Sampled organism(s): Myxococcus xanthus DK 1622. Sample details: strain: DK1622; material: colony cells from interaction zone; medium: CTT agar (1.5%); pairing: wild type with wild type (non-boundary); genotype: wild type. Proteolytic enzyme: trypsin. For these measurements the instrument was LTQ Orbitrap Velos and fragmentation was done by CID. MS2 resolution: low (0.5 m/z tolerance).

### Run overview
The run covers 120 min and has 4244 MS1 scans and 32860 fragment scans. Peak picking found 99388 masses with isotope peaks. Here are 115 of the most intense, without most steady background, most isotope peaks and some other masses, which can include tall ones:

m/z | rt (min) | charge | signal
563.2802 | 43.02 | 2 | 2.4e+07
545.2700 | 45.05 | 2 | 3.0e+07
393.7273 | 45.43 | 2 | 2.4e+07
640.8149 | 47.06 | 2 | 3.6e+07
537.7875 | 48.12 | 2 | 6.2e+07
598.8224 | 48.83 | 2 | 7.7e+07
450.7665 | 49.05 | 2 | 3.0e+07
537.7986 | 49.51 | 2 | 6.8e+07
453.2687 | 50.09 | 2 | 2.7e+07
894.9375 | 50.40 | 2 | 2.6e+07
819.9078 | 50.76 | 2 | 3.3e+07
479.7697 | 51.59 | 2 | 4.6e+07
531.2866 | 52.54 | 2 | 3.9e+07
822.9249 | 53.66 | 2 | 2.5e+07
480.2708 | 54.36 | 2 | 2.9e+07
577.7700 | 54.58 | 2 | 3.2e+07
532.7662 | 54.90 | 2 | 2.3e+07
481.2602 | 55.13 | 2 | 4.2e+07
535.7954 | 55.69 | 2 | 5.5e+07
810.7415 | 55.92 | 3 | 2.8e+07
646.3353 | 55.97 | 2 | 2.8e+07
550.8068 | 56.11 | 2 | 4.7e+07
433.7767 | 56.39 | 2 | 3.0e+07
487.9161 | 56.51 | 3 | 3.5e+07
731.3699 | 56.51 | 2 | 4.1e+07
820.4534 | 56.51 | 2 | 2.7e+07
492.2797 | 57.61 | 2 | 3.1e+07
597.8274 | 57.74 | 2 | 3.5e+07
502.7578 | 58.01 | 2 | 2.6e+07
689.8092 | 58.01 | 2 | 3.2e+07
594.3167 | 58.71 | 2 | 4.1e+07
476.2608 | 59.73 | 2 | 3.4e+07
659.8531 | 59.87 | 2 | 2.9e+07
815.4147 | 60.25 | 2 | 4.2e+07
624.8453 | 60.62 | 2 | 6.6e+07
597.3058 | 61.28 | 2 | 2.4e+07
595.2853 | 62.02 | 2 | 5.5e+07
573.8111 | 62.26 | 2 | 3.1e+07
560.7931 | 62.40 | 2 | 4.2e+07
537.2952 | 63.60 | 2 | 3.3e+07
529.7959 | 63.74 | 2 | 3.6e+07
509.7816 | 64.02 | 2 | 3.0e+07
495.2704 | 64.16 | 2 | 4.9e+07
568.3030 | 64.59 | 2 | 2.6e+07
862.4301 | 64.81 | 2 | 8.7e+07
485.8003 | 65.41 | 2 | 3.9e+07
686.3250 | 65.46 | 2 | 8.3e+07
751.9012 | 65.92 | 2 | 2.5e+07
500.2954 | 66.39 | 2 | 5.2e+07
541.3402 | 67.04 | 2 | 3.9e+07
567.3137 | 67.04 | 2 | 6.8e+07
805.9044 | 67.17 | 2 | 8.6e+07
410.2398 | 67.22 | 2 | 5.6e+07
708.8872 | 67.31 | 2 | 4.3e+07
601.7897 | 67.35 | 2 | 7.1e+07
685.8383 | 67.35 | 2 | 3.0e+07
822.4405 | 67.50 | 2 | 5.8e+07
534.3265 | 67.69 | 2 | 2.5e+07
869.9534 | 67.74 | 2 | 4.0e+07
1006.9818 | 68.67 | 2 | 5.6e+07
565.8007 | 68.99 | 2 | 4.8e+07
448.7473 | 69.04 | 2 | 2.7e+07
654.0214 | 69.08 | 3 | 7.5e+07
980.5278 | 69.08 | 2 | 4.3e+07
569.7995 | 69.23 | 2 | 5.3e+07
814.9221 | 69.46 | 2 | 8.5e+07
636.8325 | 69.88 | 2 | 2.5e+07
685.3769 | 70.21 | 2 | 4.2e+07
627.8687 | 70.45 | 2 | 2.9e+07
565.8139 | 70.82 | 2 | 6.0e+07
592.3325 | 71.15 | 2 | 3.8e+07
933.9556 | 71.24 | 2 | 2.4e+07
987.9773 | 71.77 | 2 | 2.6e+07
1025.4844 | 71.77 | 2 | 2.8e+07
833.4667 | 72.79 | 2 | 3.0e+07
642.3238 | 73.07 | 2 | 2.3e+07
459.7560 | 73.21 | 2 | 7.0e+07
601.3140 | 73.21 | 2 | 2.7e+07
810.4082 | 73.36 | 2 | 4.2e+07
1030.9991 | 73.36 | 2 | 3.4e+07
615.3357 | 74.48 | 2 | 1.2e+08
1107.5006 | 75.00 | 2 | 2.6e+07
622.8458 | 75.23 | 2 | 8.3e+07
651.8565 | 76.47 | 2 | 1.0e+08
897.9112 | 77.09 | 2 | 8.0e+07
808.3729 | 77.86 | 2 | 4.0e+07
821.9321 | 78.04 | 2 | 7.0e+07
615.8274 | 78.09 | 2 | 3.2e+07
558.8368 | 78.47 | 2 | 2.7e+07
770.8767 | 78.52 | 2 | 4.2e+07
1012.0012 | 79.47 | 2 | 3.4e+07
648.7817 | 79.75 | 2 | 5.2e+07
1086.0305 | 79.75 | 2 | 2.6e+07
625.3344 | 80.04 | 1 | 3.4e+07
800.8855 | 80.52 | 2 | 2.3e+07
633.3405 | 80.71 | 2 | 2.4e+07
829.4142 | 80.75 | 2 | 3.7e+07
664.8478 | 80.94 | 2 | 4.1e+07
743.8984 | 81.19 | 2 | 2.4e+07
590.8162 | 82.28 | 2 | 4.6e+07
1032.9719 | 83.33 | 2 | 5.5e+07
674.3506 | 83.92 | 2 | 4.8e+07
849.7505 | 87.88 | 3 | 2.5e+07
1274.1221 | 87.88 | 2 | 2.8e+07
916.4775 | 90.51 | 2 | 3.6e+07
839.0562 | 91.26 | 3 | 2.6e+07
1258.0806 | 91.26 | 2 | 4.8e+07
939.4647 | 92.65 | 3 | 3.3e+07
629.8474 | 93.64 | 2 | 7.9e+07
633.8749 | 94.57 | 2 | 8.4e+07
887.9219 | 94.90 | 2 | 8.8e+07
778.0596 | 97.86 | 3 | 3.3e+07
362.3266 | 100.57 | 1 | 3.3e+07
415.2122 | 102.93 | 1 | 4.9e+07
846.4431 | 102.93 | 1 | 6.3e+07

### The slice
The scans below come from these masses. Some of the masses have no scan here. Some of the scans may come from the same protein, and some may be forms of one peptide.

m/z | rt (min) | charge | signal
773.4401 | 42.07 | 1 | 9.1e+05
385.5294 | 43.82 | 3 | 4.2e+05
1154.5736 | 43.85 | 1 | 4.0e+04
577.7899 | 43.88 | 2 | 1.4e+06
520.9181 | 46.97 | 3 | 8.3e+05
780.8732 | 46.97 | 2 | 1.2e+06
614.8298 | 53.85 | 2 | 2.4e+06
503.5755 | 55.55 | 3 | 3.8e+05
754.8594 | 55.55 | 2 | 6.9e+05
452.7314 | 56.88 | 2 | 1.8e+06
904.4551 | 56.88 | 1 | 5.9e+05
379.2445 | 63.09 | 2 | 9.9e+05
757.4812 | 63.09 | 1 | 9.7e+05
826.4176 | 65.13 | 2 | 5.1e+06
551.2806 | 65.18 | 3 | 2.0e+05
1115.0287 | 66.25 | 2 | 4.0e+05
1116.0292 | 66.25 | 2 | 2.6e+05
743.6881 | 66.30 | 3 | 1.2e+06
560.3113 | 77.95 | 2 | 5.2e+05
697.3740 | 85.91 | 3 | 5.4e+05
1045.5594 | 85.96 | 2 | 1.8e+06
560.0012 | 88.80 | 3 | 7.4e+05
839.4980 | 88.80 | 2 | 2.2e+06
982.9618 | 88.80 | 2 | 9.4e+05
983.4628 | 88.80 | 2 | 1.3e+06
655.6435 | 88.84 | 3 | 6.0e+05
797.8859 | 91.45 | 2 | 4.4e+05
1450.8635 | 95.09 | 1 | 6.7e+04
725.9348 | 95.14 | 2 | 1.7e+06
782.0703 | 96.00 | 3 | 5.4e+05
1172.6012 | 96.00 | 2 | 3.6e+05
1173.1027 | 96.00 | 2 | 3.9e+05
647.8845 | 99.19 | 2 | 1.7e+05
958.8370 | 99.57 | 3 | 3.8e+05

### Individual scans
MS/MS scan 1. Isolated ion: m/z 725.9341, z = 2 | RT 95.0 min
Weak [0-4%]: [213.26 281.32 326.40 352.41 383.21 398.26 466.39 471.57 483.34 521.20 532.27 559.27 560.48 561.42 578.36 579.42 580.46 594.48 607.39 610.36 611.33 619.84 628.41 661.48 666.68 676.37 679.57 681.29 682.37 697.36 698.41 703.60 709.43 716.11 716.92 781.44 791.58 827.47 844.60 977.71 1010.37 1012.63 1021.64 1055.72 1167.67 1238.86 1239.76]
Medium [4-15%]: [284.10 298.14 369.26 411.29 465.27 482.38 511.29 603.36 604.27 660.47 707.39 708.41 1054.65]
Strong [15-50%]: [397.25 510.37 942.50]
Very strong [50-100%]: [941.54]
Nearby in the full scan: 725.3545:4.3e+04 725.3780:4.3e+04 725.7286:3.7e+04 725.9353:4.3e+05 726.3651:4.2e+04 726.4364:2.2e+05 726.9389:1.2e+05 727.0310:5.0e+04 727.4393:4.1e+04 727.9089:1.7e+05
First choice: VLALLPLAQELDR - 0.99
From: Tetratricopeptide repeat protein (MXAN_0945, Q1DDR7)
Annotation:
284.10 → b3
369.26 → a4
397.25 → b4
398.26 → b4 M+1
482.38 → a5
510.37 → b5
511.29 → b5 M+1
532.27 → y4
579.42 → a6
619.84 → y11++
660.47 → y5
661.48 → y5 M+1
716.92 → p-H2O++
791.58 → b8
941.54 → y8
942.50 → y8 M+1
1054.65 → y9
1055.72 → y9 M+1
1238.86 → y11
1239.76 → y11 M+1

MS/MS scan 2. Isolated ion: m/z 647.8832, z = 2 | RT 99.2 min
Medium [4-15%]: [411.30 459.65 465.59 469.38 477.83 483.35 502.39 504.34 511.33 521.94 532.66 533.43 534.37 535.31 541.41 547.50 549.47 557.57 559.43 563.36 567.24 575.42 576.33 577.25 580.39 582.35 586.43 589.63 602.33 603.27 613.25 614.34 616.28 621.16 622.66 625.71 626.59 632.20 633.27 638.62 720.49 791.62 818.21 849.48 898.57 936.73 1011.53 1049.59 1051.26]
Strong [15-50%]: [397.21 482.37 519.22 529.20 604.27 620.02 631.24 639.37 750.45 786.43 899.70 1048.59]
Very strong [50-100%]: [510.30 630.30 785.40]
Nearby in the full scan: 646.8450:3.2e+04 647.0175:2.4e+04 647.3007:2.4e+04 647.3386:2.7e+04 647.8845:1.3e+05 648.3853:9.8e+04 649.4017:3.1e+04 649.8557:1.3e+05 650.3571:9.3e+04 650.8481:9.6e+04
Compared with scan 1, this peptide measures about 156.10 Da lighter. The peaks in common include that scan's b4, b5 and b8. Shifted by that mass: that scan's y5 to 504.34 (y4 here), y8 to 785.40 (y7 here), y9 to 898.57 (y8 here).
First choice: VLALLPLAQELD - 0.98
From: Tetratricopeptide repeat protein (MXAN_0945, Q1DDR7)
Annotation:
397.21 → b4
482.37 → a5
504.34 → y4
510.30 → b5
511.33 → b5 M+1
575.42 → y5
720.49 → b7
785.40 → y7
786.43 → y7 M+1
791.62 → b8
898.57 → y8
1011.53 → y9
1048.59 → b10
1049.59 → b10 M+1

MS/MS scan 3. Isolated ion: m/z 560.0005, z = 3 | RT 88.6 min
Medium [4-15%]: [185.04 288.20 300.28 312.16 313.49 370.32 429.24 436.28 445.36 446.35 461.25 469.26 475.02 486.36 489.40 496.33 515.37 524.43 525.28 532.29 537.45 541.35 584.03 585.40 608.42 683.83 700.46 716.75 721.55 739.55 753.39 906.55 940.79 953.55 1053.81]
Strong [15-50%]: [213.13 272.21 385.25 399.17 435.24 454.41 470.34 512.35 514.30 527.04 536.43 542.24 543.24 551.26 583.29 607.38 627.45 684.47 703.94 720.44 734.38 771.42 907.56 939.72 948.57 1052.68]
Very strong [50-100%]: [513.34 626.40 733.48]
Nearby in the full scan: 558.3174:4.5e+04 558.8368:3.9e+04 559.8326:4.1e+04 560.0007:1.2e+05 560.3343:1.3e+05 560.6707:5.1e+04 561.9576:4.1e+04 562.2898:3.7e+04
First choice: LVVSSVDAPALLQLPR - 0.99
From: Tetratricopeptide repeat protein (MXAN_0945, Q1DDR7)
Annotation:
213.13 → b2
272.21 → y2
312.16 → b3
370.32 → y6++
385.25 → y3
435.24 → b9++
454.41 → y8++
461.25 → b10-H2O++
470.34 → b10++
486.36 → b5
496.33 → y4-NH3
513.34 → y4
514.30 → y4 M+1
527.04 → b11++
583.29 → b12++
585.40 → b6
626.40 → y5
627.45 → y5 M+1
683.83 → y13++
700.46 → b7
703.94 → b14++
733.48 → y14++
739.55 → y6
753.39 → b8-H2O
771.42 → b8
907.56 → y8
1052.68 → b11
1053.81 → b11 M+1

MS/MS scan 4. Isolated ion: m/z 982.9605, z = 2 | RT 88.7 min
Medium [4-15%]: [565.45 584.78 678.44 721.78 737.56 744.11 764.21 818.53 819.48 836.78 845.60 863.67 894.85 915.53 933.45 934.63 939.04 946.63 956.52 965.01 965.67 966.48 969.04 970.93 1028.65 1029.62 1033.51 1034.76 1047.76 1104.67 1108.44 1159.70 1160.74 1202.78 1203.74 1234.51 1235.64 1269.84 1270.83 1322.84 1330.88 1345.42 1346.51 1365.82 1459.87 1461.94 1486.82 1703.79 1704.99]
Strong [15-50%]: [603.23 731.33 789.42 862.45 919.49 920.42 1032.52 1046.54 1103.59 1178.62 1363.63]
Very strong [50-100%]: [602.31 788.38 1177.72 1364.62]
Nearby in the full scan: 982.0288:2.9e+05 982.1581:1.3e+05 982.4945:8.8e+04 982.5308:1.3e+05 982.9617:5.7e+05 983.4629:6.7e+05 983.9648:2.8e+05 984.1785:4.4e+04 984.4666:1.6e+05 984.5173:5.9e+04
First choice: AADTFEQVALMGEPGWSR - 0.99
From: Tetratricopeptide repeat protein (MXAN_0945, Q1DDR7)
Annotation:
602.31 → y5
603.23 → y5 M+1
731.33 → y6
788.38 → y7
789.42 → y7 M+1
862.45 → b8
915.53 → b9-H2O
919.49 → y8
920.42 → y8 M+1
933.45 → b9
1032.52 → y9
1033.51 → y9 M+1
1046.54 → b10
1103.59 → y10
1104.67 → y10 M+1
1177.72 → b11
1178.62 → b11 M+1
1202.78 → y11
1203.74 → y11 M+1
1234.51 → b12
1235.64 → b12 M+1
1363.63 → b13
1459.87 → y13
1703.79 → b16

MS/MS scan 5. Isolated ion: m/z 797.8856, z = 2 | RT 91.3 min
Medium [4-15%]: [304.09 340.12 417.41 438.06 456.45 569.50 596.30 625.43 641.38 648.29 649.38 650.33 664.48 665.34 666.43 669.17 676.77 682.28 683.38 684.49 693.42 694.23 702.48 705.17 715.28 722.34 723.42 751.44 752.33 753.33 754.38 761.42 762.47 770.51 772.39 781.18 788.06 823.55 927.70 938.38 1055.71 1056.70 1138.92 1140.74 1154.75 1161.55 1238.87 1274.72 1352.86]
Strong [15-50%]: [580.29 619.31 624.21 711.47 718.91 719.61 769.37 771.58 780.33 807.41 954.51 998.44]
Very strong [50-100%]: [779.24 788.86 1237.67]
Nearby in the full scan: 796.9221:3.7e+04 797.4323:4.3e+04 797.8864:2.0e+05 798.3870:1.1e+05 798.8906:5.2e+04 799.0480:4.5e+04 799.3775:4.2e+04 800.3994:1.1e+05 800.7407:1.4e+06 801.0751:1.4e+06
First choice: QNDPWFNLYIER - 0.99
From: Tetratricopeptide repeat protein (MXAN_0945, Q1DDR7)
Annotation:
304.09 → y2
340.12 → b3-H2O
417.41 → y3
438.06 → b4-NH3
580.29 → y4
619.31 → y9++
624.21 → b5-NH3
641.38 → b5
676.77 → y10++
693.42 → y5
788.86 → p-H2O++
807.41 → y6
954.51 → y7
998.44 → b8-NH3
1161.55 → b9-NH3
1237.67 → y9
1238.87 → y9 M+1
1274.72 → b10-NH3

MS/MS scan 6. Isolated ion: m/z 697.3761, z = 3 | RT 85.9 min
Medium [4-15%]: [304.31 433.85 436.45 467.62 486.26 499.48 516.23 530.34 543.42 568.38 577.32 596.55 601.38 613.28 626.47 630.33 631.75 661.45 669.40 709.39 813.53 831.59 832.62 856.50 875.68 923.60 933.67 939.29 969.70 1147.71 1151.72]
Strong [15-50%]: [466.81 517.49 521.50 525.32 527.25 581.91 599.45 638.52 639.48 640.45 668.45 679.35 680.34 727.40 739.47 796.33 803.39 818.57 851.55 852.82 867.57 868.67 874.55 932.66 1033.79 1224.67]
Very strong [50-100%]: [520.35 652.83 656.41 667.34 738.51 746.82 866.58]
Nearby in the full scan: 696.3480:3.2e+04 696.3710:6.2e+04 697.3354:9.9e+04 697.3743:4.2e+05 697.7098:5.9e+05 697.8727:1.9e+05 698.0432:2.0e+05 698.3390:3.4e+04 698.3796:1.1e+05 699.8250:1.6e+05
First choice: EATLALVDDPQAPLPLEAAR - 0.90
From: Tetratricopeptide repeat protein (MXAN_0945, Q1DDR7)
Annotation:
433.85 → y8++
486.26 → b5
568.38 → b11-H2O++
577.32 → b11++
581.91 → y11++
599.45 → b6
656.41 → y6
661.45 → b13++
746.82 → y14++
803.39 → y15++
813.53 → b8
866.58 → y8
867.57 → y8 M+1
1224.67 → b12

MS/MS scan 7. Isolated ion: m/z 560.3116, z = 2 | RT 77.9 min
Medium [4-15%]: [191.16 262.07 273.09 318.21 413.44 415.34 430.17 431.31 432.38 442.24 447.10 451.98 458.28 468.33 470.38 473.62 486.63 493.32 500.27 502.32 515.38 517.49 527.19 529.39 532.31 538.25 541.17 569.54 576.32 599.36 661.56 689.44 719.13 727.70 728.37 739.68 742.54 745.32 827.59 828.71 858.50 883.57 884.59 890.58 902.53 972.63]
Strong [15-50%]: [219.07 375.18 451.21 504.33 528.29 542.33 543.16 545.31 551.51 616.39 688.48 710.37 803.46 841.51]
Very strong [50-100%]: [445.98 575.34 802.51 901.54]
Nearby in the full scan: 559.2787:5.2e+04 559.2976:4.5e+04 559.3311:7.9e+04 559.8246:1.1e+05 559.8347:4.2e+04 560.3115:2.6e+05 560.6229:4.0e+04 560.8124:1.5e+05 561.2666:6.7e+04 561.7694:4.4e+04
First choice: FAVNLAELSR - 0.99
From: Tetratricopeptide repeat protein (MXAN_0945, Q1DDR7)
Annotation:
191.16 → a2
219.07 → b2
262.07 → y2
318.21 → b3
375.18 → y3
415.34 → b4-NH3
432.38 → b4
442.24 → y8-H2O++
451.21 → y8++
504.33 → y4
528.29 → b5-NH3
529.39 → b5-NH3 M+1
545.31 → b5
551.51 → p-H2O++
575.34 → y5
576.32 → y5 M+1
599.36 → b6-NH3
616.39 → b6
688.48 → y6
689.44 → y6 M+1
728.37 → b7-NH3
745.32 → b7
802.51 → y7
803.46 → y7 M+1
841.51 → b8-NH3
858.50 → b8
883.57 → y8-H2O
901.54 → y8
902.53 → y8 M+1
972.63 → y9

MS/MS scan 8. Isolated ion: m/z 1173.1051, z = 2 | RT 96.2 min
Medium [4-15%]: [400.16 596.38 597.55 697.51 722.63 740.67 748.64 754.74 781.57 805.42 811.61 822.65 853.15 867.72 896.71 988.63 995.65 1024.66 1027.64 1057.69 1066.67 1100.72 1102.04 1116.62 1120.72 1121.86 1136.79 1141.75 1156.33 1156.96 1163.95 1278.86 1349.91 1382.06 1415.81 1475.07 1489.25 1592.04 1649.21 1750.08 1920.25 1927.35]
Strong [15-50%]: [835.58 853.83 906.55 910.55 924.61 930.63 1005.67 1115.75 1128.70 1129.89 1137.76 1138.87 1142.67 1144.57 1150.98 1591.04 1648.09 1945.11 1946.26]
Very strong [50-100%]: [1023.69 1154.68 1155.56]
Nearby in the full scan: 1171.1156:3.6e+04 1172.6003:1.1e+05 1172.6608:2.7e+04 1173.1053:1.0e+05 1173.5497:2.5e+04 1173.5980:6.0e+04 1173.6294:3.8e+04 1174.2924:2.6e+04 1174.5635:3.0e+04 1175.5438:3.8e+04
First choice: AGEYTQALELMAAQLGTPVPQR picked at isotope +1 - 0.90
From: Tetratricopeptide repeat protein (MXAN_0945, Q1DDR7)
Annotation:
400.16 → y3
596.38 → y5
697.51 → y6
754.74 → y7
867.72 → y8
995.65 → y9
1066.67 → y10
1120.72 → y11-NH3
1137.76 → y11
1138.87 → y11 M+1
1163.95 → p-H2O++
1278.86 → b12
1349.91 → b13
1382.06 → y13
1591.04 → b15
1592.04 → b15 M+1
1648.09 → b16
1649.21 → b16 M+1
1945.11 → b19
1946.26 → b19 M+1

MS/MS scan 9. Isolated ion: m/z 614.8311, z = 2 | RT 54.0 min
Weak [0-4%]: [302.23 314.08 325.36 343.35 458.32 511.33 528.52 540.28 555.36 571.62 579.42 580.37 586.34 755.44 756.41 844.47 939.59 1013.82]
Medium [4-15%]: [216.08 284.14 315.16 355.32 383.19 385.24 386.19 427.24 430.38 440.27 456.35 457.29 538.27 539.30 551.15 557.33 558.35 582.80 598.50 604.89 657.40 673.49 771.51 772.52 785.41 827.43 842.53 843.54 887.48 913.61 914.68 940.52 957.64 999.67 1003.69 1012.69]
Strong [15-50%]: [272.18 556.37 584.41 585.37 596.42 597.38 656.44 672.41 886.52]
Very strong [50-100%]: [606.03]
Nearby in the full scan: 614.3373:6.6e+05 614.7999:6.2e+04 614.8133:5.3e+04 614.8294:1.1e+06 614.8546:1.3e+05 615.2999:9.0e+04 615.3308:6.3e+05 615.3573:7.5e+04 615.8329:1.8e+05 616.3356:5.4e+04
First choice: QTITEAEALPR - 0.99
From: Tetratricopeptide repeat protein (MXAN_0945, Q1DDR7)
Annotation:
272.18 → y2
315.16 → a3
343.35 → b3
385.24 → y3
427.24 → b4-NH3
456.35 → y4
555.36 → b5-H2O
556.37 → b5-NH3
557.33 → b5-NH3 M+1
585.37 → y5
586.34 → y5 M+1
606.03 → p-H2O++
656.44 → y6
657.40 → y6 M+1
755.44 → b7-H2O
756.41 → b7-NH3
785.41 → y7
827.43 → b8-NH3
844.47 → b8
886.52 → y8
887.48 → y8 M+1
939.59 → b9-H2O
940.52 → b9-NH3
957.64 → b9
999.67 → y9

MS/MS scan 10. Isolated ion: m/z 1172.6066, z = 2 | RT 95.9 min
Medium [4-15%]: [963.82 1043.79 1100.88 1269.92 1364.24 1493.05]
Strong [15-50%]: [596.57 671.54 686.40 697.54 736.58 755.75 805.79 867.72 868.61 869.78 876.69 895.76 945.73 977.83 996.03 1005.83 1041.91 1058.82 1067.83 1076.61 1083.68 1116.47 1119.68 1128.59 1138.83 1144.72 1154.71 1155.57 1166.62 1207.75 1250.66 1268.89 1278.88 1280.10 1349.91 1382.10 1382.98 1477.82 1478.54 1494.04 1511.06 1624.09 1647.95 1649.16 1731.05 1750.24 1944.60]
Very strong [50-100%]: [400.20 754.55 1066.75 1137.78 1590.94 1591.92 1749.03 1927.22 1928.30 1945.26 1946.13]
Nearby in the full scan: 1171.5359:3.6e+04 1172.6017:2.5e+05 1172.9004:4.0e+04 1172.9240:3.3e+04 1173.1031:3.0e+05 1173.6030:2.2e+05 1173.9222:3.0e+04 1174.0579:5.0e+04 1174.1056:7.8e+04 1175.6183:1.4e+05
First choice: AGEYTQALELMAAQLGTPVPQR - 0.99
From: Tetratricopeptide repeat protein (MXAN_0945, Q1DDR7)
Annotation:
400.20 → y3
596.57 → y5
697.54 → y6
736.58 → y7-H2O
754.55 → y7
867.72 → y8
868.61 → y8 M+1
1066.75 → y10
1067.83 → y10 M+1
1076.61 → b10
1119.68 → y11-H2O
1137.78 → y11
1138.83 → y11 M+1
1207.75 → b11
1268.89 → y12
1269.92 → y12 M+1
1278.88 → b12
1349.91 → b13
1382.10 → y13
1477.82 → b14
1511.06 → y14
1590.94 → b15
1591.92 → b15 M+1
1624.09 → y15
1647.95 → b16
1731.05 → b17-H2O
1749.03 → b17
1945.26 → b19
1946.13 → b19 M+1

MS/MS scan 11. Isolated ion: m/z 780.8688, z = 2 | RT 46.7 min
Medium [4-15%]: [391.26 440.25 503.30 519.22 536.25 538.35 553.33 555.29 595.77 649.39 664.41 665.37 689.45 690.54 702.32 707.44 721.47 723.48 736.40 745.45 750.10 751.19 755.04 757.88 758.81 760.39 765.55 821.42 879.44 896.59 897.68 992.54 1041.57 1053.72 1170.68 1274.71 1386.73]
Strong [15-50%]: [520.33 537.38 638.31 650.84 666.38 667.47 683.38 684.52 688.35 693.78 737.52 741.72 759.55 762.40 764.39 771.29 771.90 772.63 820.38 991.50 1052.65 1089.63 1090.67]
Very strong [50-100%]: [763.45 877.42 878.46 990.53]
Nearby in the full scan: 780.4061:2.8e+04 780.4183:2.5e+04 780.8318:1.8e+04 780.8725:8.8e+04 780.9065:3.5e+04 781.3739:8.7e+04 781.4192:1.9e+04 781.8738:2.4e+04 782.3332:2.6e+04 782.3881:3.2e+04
First choice: GTQGQVLGHYETDR - 0.99
From: Tetratricopeptide repeat protein (MXAN_0945, Q1DDR7)
Annotation:
391.26 → y3
503.30 → y4-NH3
520.33 → y4
553.33 → b6-H2O
666.38 → y5-NH3 or b7-H2O
683.38 → y5
723.48 → b8-H2O
771.90 → p-H2O++
820.38 → y6
821.42 → y6 M+1
877.42 → y7
990.53 → y8
991.50 → y8 M+1
1041.57 → b10
1089.63 → y9
1090.67 → y9 M+1
1170.68 → b11
1274.71 → y11
1386.73 → b13

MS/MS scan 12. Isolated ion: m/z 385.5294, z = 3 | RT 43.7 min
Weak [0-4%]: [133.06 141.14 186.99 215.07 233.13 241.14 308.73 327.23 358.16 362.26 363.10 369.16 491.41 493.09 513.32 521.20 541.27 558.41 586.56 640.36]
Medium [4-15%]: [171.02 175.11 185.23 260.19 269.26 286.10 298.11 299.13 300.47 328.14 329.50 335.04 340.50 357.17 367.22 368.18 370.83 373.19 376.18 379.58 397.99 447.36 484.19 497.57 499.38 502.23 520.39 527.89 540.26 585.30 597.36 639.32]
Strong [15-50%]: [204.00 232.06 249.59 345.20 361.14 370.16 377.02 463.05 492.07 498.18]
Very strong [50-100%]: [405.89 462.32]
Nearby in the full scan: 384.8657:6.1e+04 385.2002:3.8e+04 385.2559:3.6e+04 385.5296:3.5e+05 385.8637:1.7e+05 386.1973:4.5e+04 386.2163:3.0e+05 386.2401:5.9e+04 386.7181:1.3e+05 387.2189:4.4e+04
First choice: C[Carbamidomethyl]ALAAAVHGER - 0.99
From: Tetratricopeptide repeat protein (MXAN_0945, Q1DDR7)
Annotation:
133.06 → a1
175.11 → y1
204.00 → a2
232.06 → b2
249.59 → y4++
286.10 → y2-H2O
329.50 → b7++
335.04 → y6++
345.20 → b3
361.14 → y3
362.26 → y3 M+1
370.16 → y7++
379.58 → p-H2O+++
405.89 → y8++
462.32 → y9++
498.18 → y4
499.38 → y4 M+1
597.36 → y5

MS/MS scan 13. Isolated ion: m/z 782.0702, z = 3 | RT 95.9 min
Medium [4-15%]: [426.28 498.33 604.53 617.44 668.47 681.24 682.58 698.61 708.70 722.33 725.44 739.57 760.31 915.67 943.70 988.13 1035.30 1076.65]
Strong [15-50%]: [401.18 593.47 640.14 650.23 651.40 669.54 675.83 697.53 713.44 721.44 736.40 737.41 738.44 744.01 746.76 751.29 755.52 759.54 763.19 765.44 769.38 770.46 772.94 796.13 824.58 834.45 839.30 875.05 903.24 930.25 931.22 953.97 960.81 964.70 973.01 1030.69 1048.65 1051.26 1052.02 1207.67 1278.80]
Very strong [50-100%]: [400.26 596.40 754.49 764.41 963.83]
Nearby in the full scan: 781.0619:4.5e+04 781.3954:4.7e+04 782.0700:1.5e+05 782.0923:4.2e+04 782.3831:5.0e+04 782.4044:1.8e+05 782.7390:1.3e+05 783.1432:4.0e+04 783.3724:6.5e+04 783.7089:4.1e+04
Same neutral mass as scan 10, at another charge and at about the same time. Shared peaks include that scan's b11, b12, y3, y5, y6 and y7.
First choice: AGEYTQALELMAAQLGTPVPQR - 0.99
From: Tetratricopeptide repeat protein (MXAN_0945, Q1DDR7)
Annotation:
400.26 → y3
401.18 → y3 M+1
498.33 → y9++
596.40 → y5
604.53 → b11++
640.14 → b12++
697.53 → y6
698.61 → y6 M+1
721.44 → b7
737.41 → y7-NH3
754.49 → y7
755.52 → y7 M+1
796.13 → b15++
824.58 → b16++
834.45 → b8
875.05 → b17++
973.01 → b19++
1048.65 → y10-H2O or a10
1076.65 → b10 or b21-H2O++
1207.67 → b11
1278.80 → b12

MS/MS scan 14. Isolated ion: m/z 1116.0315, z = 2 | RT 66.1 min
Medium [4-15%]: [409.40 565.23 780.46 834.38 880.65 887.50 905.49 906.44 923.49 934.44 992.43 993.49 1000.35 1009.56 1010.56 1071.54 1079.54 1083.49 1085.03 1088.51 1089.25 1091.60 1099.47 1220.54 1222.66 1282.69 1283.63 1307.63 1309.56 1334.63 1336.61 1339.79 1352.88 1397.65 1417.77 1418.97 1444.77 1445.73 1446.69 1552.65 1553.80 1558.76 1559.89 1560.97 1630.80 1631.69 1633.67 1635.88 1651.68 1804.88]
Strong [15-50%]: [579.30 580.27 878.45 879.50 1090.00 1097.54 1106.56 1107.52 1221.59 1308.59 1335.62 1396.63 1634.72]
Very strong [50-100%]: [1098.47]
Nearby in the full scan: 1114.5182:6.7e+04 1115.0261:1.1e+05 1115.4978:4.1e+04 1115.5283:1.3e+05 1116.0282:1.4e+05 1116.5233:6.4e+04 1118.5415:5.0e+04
First choice: QALTWADHSNPMPSDAVYAR picked at isotope +1 - 0.65; alternatively QALTWAN[Deamidated]HSNPMPSDAVYAR picked at isotope +1 - 0.25
Annotation (top candidate):
409.40 → y3
579.30 → y5
780.46 → y14++
878.45 → y8
879.50 → y8 M+1
905.49 → b8-H2O
923.49 → b8
992.43 → y9-NH3 or b9-H2O
1009.56 → y9
1010.56 → b9
1088.51 → y10-H2O
1220.54 → y11
1221.59 → b11
1222.66 → b11 M+1
1307.63 → y12
1334.63 → b12-H2O
1335.62 → b12-NH3
1336.61 → b12-NH3 M+1
1444.77 → y13
1559.89 → y14
1560.97 → y14 M+1
1630.80 → y15
1631.69 → y15 M+1
1633.67 → b15-H2O
1634.72 → b15-NH3
1635.88 → b15-NH3 M+1
1651.68 → b15
1804.88 → b17-NH3

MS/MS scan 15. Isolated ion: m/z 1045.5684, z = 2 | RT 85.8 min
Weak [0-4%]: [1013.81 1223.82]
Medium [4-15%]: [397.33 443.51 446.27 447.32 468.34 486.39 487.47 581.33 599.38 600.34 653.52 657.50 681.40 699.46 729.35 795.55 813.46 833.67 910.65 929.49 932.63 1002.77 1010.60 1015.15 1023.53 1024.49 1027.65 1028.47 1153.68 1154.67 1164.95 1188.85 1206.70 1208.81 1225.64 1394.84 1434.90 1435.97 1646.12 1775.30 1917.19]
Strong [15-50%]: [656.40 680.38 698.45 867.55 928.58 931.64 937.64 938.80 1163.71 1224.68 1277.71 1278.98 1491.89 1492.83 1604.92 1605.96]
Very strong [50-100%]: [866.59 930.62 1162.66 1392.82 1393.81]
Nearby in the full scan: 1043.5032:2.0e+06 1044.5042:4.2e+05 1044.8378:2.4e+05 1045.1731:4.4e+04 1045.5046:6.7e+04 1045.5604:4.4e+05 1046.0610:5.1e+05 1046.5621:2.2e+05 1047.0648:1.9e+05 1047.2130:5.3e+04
The same neutral mass as scan 6, at another charge and at about the same time. Recurring here: scan 6's b5, b6, b8, b12, y6 and y8.
First choice: EATLALVDDPQAPLPLEAAR - 0.90
From: Tetratricopeptide repeat protein (MXAN_0945, Q1DDR7)
Annotation:
397.33 → b4-H2O
446.27 → y4
468.34 → b5-H2O
486.39 → b5
487.47 → b5 M+1
581.33 → b6-H2O
599.38 → b6
600.34 → b6 M+1
656.40 → y6
657.50 → y6 M+1
680.38 → b7-H2O
698.45 → b7
699.46 → b7 M+1
795.55 → b8-H2O
813.46 → b8
866.59 → y8
867.55 → y8 M+1
910.65 → b9-H2O
928.58 → b9
929.49 → b9 M+1
937.64 → y9
938.80 → y9 M+1
1153.68 → b11
1154.67 → b11 M+1
1162.66 → y11
1163.71 → y11 M+1
1206.70 → b12-H2O
1224.68 → b12
1225.64 → b12 M+1
1277.71 → y12
1392.82 → y13
1393.81 → y13 M+1
1434.90 → b14
1435.97 → b14 M+1
1491.89 → y14
1492.83 → y14 M+1
1604.92 → y15
1605.96 → y15 M+1

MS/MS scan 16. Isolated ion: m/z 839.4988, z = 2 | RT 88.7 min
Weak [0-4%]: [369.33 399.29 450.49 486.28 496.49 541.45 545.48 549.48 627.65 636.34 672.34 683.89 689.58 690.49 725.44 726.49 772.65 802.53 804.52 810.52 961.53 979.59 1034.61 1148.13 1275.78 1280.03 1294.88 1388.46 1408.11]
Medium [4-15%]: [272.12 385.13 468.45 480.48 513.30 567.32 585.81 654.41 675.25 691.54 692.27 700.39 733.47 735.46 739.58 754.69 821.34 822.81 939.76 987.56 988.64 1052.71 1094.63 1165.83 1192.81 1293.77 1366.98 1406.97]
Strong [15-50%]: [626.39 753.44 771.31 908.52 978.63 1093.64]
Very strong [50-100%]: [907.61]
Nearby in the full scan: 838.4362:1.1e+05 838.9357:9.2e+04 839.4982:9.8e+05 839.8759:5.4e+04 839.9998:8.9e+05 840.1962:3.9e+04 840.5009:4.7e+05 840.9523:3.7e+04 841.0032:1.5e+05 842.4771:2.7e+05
The same neutral mass as scan 3, at another charge and at about the same time. The peaks in common include that scan's y2, y3, y4, y5, y6, y8, y13++ and y14++.
First choice: LVVSSVDAPALLQLPR - 0.99
From: Tetratricopeptide repeat protein (MXAN_0945, Q1DDR7)
Annotation:
272.12 → y2
385.13 → y3
399.29 → b4
486.28 → b5
513.30 → y4
567.32 → b6-H2O
626.39 → y5
672.34 → a7
683.89 → y13++
700.39 → b7
733.47 → y14++
739.58 → y6
753.44 → b8-H2O
771.31 → b8
810.52 → y7
907.61 → y8
908.52 → y8 M+1
961.53 → y9-NH3
978.63 → y9
979.59 → y9 M+1
1034.61 → b11-H2O
1052.71 → b11
1093.64 → y10
1094.63 → y10 M+1
1165.83 → b12
1192.81 → y11
1275.78 → b13-H2O
1293.77 → b13
1294.88 → b13 M+1
1406.97 → b14
1408.11 → b14 M+1

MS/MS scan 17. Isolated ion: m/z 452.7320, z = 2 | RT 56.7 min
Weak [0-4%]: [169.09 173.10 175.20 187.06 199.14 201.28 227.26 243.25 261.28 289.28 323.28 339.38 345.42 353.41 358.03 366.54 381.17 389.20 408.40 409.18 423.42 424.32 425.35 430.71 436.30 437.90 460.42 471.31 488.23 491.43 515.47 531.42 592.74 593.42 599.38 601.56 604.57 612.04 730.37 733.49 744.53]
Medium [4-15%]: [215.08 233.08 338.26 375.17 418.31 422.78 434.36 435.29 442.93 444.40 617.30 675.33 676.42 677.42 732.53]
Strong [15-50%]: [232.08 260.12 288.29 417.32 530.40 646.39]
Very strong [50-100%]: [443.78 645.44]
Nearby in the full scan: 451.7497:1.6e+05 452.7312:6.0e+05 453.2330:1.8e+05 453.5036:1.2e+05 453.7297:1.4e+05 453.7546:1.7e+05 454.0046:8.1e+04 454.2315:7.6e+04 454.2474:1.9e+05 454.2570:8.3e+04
First choice: C[Carbamidomethyl]VDLELR - 0.99
From: Tetratricopeptide repeat protein (MXAN_0945, Q1DDR7)
Annotation:
175.20 → y1
232.08 → a2
260.12 → b2
288.29 → y2
323.28 → y5++
375.17 → b3
417.32 → y3
418.31 → y3 M+1
443.78 → p-H2O++
488.23 → b4
530.40 → y4
531.42 → y4 M+1
617.30 → b5
645.44 → y5
646.39 → y5 M+1

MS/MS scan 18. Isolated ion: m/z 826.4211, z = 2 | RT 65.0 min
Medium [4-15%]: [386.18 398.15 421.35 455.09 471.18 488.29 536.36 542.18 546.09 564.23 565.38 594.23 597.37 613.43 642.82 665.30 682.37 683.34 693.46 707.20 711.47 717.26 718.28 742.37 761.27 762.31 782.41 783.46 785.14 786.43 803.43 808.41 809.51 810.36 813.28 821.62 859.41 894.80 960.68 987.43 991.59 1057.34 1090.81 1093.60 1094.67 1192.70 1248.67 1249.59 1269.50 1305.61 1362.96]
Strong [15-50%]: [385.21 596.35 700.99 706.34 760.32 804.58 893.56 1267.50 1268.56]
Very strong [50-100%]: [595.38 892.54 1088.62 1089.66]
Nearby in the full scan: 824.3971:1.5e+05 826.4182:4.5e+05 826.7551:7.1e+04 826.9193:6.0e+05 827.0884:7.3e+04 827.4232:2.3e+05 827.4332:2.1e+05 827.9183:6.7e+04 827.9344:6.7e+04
First choice: MSAGGC[Carbamidomethyl]PVAPEPIPLR - 0.99
From: Tetratricopeptide repeat protein (MXAN_0945, Q1DDR7)
Annotation:
385.21 → y3
546.09 → b6-H2O
564.23 → b6
595.38 → y5
596.35 → y5 M+1
706.34 → y6-H2O
707.20 → y6-H2O M+1
717.26 → y14++
742.37 → b8-H2O
760.32 → b8
761.27 → b8 M+1
803.43 → y7-H2O
813.28 → b9-H2O
821.62 → y7
892.54 → y8
893.56 → y8 M+1
991.59 → y9
1057.34 → b11
1088.62 → y10
1089.66 → y10 M+1
1248.67 → y11
1249.59 → b13-H2O
1267.50 → b13
1268.56 → b13 M+1
1305.61 → y12

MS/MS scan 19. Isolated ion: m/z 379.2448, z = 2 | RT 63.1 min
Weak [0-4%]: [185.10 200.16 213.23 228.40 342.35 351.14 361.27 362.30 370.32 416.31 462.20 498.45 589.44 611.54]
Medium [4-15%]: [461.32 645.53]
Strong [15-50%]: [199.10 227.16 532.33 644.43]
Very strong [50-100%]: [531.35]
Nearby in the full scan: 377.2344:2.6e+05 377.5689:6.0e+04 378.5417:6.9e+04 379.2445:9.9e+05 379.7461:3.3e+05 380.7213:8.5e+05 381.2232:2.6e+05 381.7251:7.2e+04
First choice: LLDGVLK - 0.99
From: Tetratricopeptide repeat protein (MXAN_0945, Q1DDR7)
Annotation:
199.10 → a2
227.16 → b2
370.32 → p-H2O++
416.31 → y4
531.35 → y5
532.33 → y5 M+1
611.54 → b6
644.43 → y6
645.53 → y6 M+1

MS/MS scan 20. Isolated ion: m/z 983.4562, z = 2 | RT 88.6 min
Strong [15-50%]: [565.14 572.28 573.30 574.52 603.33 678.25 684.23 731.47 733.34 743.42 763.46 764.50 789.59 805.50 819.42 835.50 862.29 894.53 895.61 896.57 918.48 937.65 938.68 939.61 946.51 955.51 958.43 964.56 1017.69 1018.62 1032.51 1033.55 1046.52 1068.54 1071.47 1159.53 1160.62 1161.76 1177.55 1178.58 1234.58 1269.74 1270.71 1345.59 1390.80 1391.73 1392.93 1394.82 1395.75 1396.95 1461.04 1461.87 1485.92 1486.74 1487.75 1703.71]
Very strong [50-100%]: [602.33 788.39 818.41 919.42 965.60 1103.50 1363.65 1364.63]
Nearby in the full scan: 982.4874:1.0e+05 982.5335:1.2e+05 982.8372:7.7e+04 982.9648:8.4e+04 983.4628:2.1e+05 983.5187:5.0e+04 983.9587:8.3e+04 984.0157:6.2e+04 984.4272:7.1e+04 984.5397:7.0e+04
First choice: AADTFEQVALMGEPGWSR picked at isotope +1 - 0.90
From: Tetratricopeptide repeat protein (MXAN_0945, Q1DDR7)
Annotation:
602.33 → y5
603.33 → y5 M+1
731.47 → y6
763.46 → b7
788.39 → y7
862.29 → b8
919.42 → y8
1032.51 → y9
1033.55 → y9 M+1
1046.52 → b10
1103.50 → y10
1159.53 → b11-H2O
1160.62 → b11-NH3
1177.55 → b11
1178.58 → b11 M+1
1234.58 → b12
1345.59 → b13-H2O
1363.65 → b13
1364.63 → b13 M+1
1703.71 → b16

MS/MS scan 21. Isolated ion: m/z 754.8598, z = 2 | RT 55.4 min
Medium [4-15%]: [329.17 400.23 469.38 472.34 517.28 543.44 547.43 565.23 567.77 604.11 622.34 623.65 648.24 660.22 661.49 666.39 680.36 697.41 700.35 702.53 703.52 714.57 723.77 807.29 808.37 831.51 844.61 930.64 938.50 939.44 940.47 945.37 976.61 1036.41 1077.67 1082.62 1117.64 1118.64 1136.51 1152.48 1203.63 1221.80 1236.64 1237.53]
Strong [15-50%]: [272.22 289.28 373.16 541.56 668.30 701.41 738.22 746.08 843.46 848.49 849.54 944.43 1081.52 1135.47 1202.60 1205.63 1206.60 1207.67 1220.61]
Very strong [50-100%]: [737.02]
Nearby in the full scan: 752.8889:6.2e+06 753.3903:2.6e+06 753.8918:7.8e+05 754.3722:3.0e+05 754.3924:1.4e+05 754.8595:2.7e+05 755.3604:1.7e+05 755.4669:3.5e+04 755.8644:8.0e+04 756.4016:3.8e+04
First choice: ENLAHTYYLDNR - 0.99
From: Tetratricopeptide repeat protein (MXAN_0945, Q1DDR7)
Annotation:
272.22 → y2-NH3
289.28 → y2
329.17 → a3
400.23 → a4
517.28 → y4
541.56 → y8++
547.43 → b5-H2O
565.23 → b5
648.24 → b6-H2O
666.39 → b6
680.36 → y5
746.08 → p-H2O++
843.46 → y6
844.61 → y6 M+1
944.43 → y7
945.37 → y7 M+1
1081.52 → y8
1082.62 → y8 M+1
1152.48 → y9
1202.60 → b10-H2O
1203.63 → b10-H2O M+1
1220.61 → b10
1221.80 → b10 M+1

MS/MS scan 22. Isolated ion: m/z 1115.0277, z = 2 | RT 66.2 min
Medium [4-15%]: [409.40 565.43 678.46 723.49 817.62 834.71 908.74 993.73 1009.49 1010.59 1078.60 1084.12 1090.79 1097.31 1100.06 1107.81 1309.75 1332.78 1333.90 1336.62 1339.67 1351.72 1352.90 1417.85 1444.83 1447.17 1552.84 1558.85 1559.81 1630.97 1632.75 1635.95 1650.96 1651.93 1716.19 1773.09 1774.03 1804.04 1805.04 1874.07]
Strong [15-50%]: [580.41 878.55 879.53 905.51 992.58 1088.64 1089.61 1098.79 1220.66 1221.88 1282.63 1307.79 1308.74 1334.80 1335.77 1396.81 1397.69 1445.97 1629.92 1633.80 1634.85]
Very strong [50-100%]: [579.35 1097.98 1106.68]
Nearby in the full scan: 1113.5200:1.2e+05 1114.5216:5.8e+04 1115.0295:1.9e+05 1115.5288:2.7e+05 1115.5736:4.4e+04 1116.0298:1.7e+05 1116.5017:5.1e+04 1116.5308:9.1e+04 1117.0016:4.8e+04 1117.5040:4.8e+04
First choice: QALTWANHSNPMPSDAVYAR - 0.99
From: Tetratricopeptide repeat protein (MXAN_0945, Q1DDR7)
Annotation:
409.40 → y3
579.35 → y5
580.41 → y5 M+1
878.55 → y8
879.53 → y8 M+1
905.51 → b8-NH3
908.74 → y16++
992.58 → b9-NH3 or y9-NH3
1009.49 → y9 or b9
1088.64 → y10-H2O
1106.68 → y10
1107.81 → y10 M+1
1220.66 → y11 or b11
1307.79 → y12
1308.74 → y12 M+1
1334.80 → b12-NH3
1335.77 → b12-NH3 M+1
1351.72 → b12
1352.90 → b12 M+1
1444.83 → y13
1558.85 → y14
1629.92 → y15
1630.97 → y15 M+1
1632.75 → b15-H2O
1633.80 → b15-NH3
1634.85 → b15-NH3 M+1
1650.96 → b15
1651.93 → b15 M+1

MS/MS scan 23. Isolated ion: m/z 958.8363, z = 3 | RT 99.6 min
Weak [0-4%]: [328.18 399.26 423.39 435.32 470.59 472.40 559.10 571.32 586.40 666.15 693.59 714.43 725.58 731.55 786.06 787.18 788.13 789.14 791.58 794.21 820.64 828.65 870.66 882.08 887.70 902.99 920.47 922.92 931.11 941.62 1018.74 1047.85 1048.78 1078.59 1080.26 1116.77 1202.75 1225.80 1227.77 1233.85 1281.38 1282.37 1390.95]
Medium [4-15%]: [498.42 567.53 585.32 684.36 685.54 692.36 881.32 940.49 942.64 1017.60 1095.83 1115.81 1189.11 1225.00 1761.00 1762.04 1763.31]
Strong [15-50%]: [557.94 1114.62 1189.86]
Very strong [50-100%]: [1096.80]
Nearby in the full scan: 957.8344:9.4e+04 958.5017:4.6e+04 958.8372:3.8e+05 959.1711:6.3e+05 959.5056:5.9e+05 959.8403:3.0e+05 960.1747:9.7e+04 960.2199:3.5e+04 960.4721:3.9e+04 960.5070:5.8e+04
First choice: VDVLAWPPVFGHTDLLPPEVPWSFR - 0.99
From: Tetratricopeptide repeat protein (MXAN_0945, Q1DDR7)
Annotation:
498.42 → b5
557.94 → y9++
684.36 → b6
685.54 → b6 M+1
692.36 → y5
791.58 → y6
881.32 → b16++
920.47 → y7
940.49 → y16-H2O++
1017.60 → y8
1018.74 → y8 M+1
1047.85 → y18++
1114.62 → y9
1115.81 → y9 M+1
1189.11 → y20++
1225.00 → y21++ or b22-H2O++
1227.77 → y10
1233.85 → b22++
1281.38 → y22++
1761.00 → b16
1762.04 → b16 M+1

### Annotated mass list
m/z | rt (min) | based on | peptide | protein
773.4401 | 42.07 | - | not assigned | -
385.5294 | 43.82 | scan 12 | C[Carbamidomethyl]ALAAAVHGER | Tetratricopeptide repeat protein (Q1DDR7)
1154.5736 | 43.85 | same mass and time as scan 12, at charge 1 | C[Carbamidomethyl]ALAAAVHGER | Tetratricopeptide repeat protein (Q1DDR7)
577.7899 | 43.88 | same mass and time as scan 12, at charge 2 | C[Carbamidomethyl]ALAAAVHGER | Tetratricopeptide repeat protein (Q1DDR7)
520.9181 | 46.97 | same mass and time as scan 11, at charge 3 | GTQGQVLGHYETDR | Tetratricopeptide repeat protein (Q1DDR7)
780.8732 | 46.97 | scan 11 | GTQGQVLGHYETDR | Tetratricopeptide repeat protein (Q1DDR7)
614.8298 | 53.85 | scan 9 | QTITEAEALPR | Tetratricopeptide repeat protein (Q1DDR7)
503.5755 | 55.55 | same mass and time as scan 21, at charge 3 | ENLAHTYYLDNR | Tetratricopeptide repeat protein (Q1DDR7)
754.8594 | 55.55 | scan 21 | ENLAHTYYLDNR | Tetratricopeptide repeat protein (Q1DDR7)
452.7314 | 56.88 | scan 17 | C[Carbamidomethyl]VDLELR | Tetratricopeptide repeat protein (Q1DDR7)
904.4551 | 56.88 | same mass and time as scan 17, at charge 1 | C[Carbamidomethyl]VDLELR | Tetratricopeptide repeat protein (Q1DDR7)
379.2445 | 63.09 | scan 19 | LLDGVLK | Tetratricopeptide repeat protein (Q1DDR7)
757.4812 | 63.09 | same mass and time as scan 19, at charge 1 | LLDGVLK | Tetratricopeptide repeat protein (Q1DDR7)
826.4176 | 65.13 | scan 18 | MSAGGC[Carbamidomethyl]PVAPEPIPLR | Tetratricopeptide repeat protein (Q1DDR7)
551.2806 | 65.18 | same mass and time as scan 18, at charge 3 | MSAGGC[Carbamidomethyl]PVAPEPIPLR | Tetratricopeptide repeat protein (Q1DDR7)
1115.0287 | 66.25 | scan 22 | QALTWANHSNPMPSDAVYAR | Tetratricopeptide repeat protein (Q1DDR7)
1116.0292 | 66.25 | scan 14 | QALTWADHSNPMPSDAVYAR picked at isotope +1 (uncertain) | -
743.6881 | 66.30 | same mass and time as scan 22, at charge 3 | QALTWANHSNPMPSDAVYAR | Tetratricopeptide repeat protein (Q1DDR7)
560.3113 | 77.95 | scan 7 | FAVNLAELSR | Tetratricopeptide repeat protein (Q1DDR7)
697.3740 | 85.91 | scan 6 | EATLALVDDPQAPLPLEAAR | Tetratricopeptide repeat protein (Q1DDR7)
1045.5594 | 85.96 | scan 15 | EATLALVDDPQAPLPLEAAR | Tetratricopeptide repeat protein (Q1DDR7)
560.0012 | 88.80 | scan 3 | LVVSSVDAPALLQLPR | Tetratricopeptide repeat protein (Q1DDR7)
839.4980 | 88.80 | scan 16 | LVVSSVDAPALLQLPR | Tetratricopeptide repeat protein (Q1DDR7)
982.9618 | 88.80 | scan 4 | AADTFEQVALMGEPGWSR | Tetratricopeptide repeat protein (Q1DDR7)
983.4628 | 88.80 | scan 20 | AADTFEQVALMGEPGWSR picked at isotope +1 | Tetratricopeptide repeat protein (Q1DDR7)
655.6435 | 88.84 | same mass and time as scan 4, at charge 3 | AADTFEQVALMGEPGWSR | Tetratricopeptide repeat protein (Q1DDR7)
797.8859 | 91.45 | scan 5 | QNDPWFNLYIER | Tetratricopeptide repeat protein (Q1DDR7)
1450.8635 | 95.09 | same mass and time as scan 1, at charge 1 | VLALLPLAQELDR | Tetratricopeptide repeat protein (Q1DDR7)
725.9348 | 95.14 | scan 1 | VLALLPLAQELDR | Tetratricopeptide repeat protein (Q1DDR7)
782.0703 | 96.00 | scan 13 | AGEYTQALELMAAQLGTPVPQR | Tetratricopeptide repeat protein (Q1DDR7)
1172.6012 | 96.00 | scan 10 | AGEYTQALELMAAQLGTPVPQR | Tetratricopeptide repeat protein (Q1DDR7)
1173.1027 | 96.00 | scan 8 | AGEYTQALELMAAQLGTPVPQR picked at isotope +1 | Tetratricopeptide repeat protein (Q1DDR7)
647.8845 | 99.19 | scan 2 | VLALLPLAQELD | Tetratricopeptide repeat protein (Q1DDR7)
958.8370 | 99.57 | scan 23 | VDVLAWPPVFGHTDLLPPEVPWSFR | Tetratricopeptide repeat protein (Q1DDR7)

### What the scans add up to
- Scans 1, 2, 3, 4, 5, 6, 7, 8, 9, 10, 11, 12, 13, 15, 16, 17, 18, 19, 20, 21, 22 and 23: 17 peptides of Tetratricopeptide repeat protein (MXAN_0945, Q1DDR7). These scans cover residues 67-82, 142-148, 173-190, 215-234, 257-269, 349-360, 395-401, 475-486, 509-518, 531-550, 571-581, 604-636, 643-656, 683-707 and 723-738 of its 914 residues.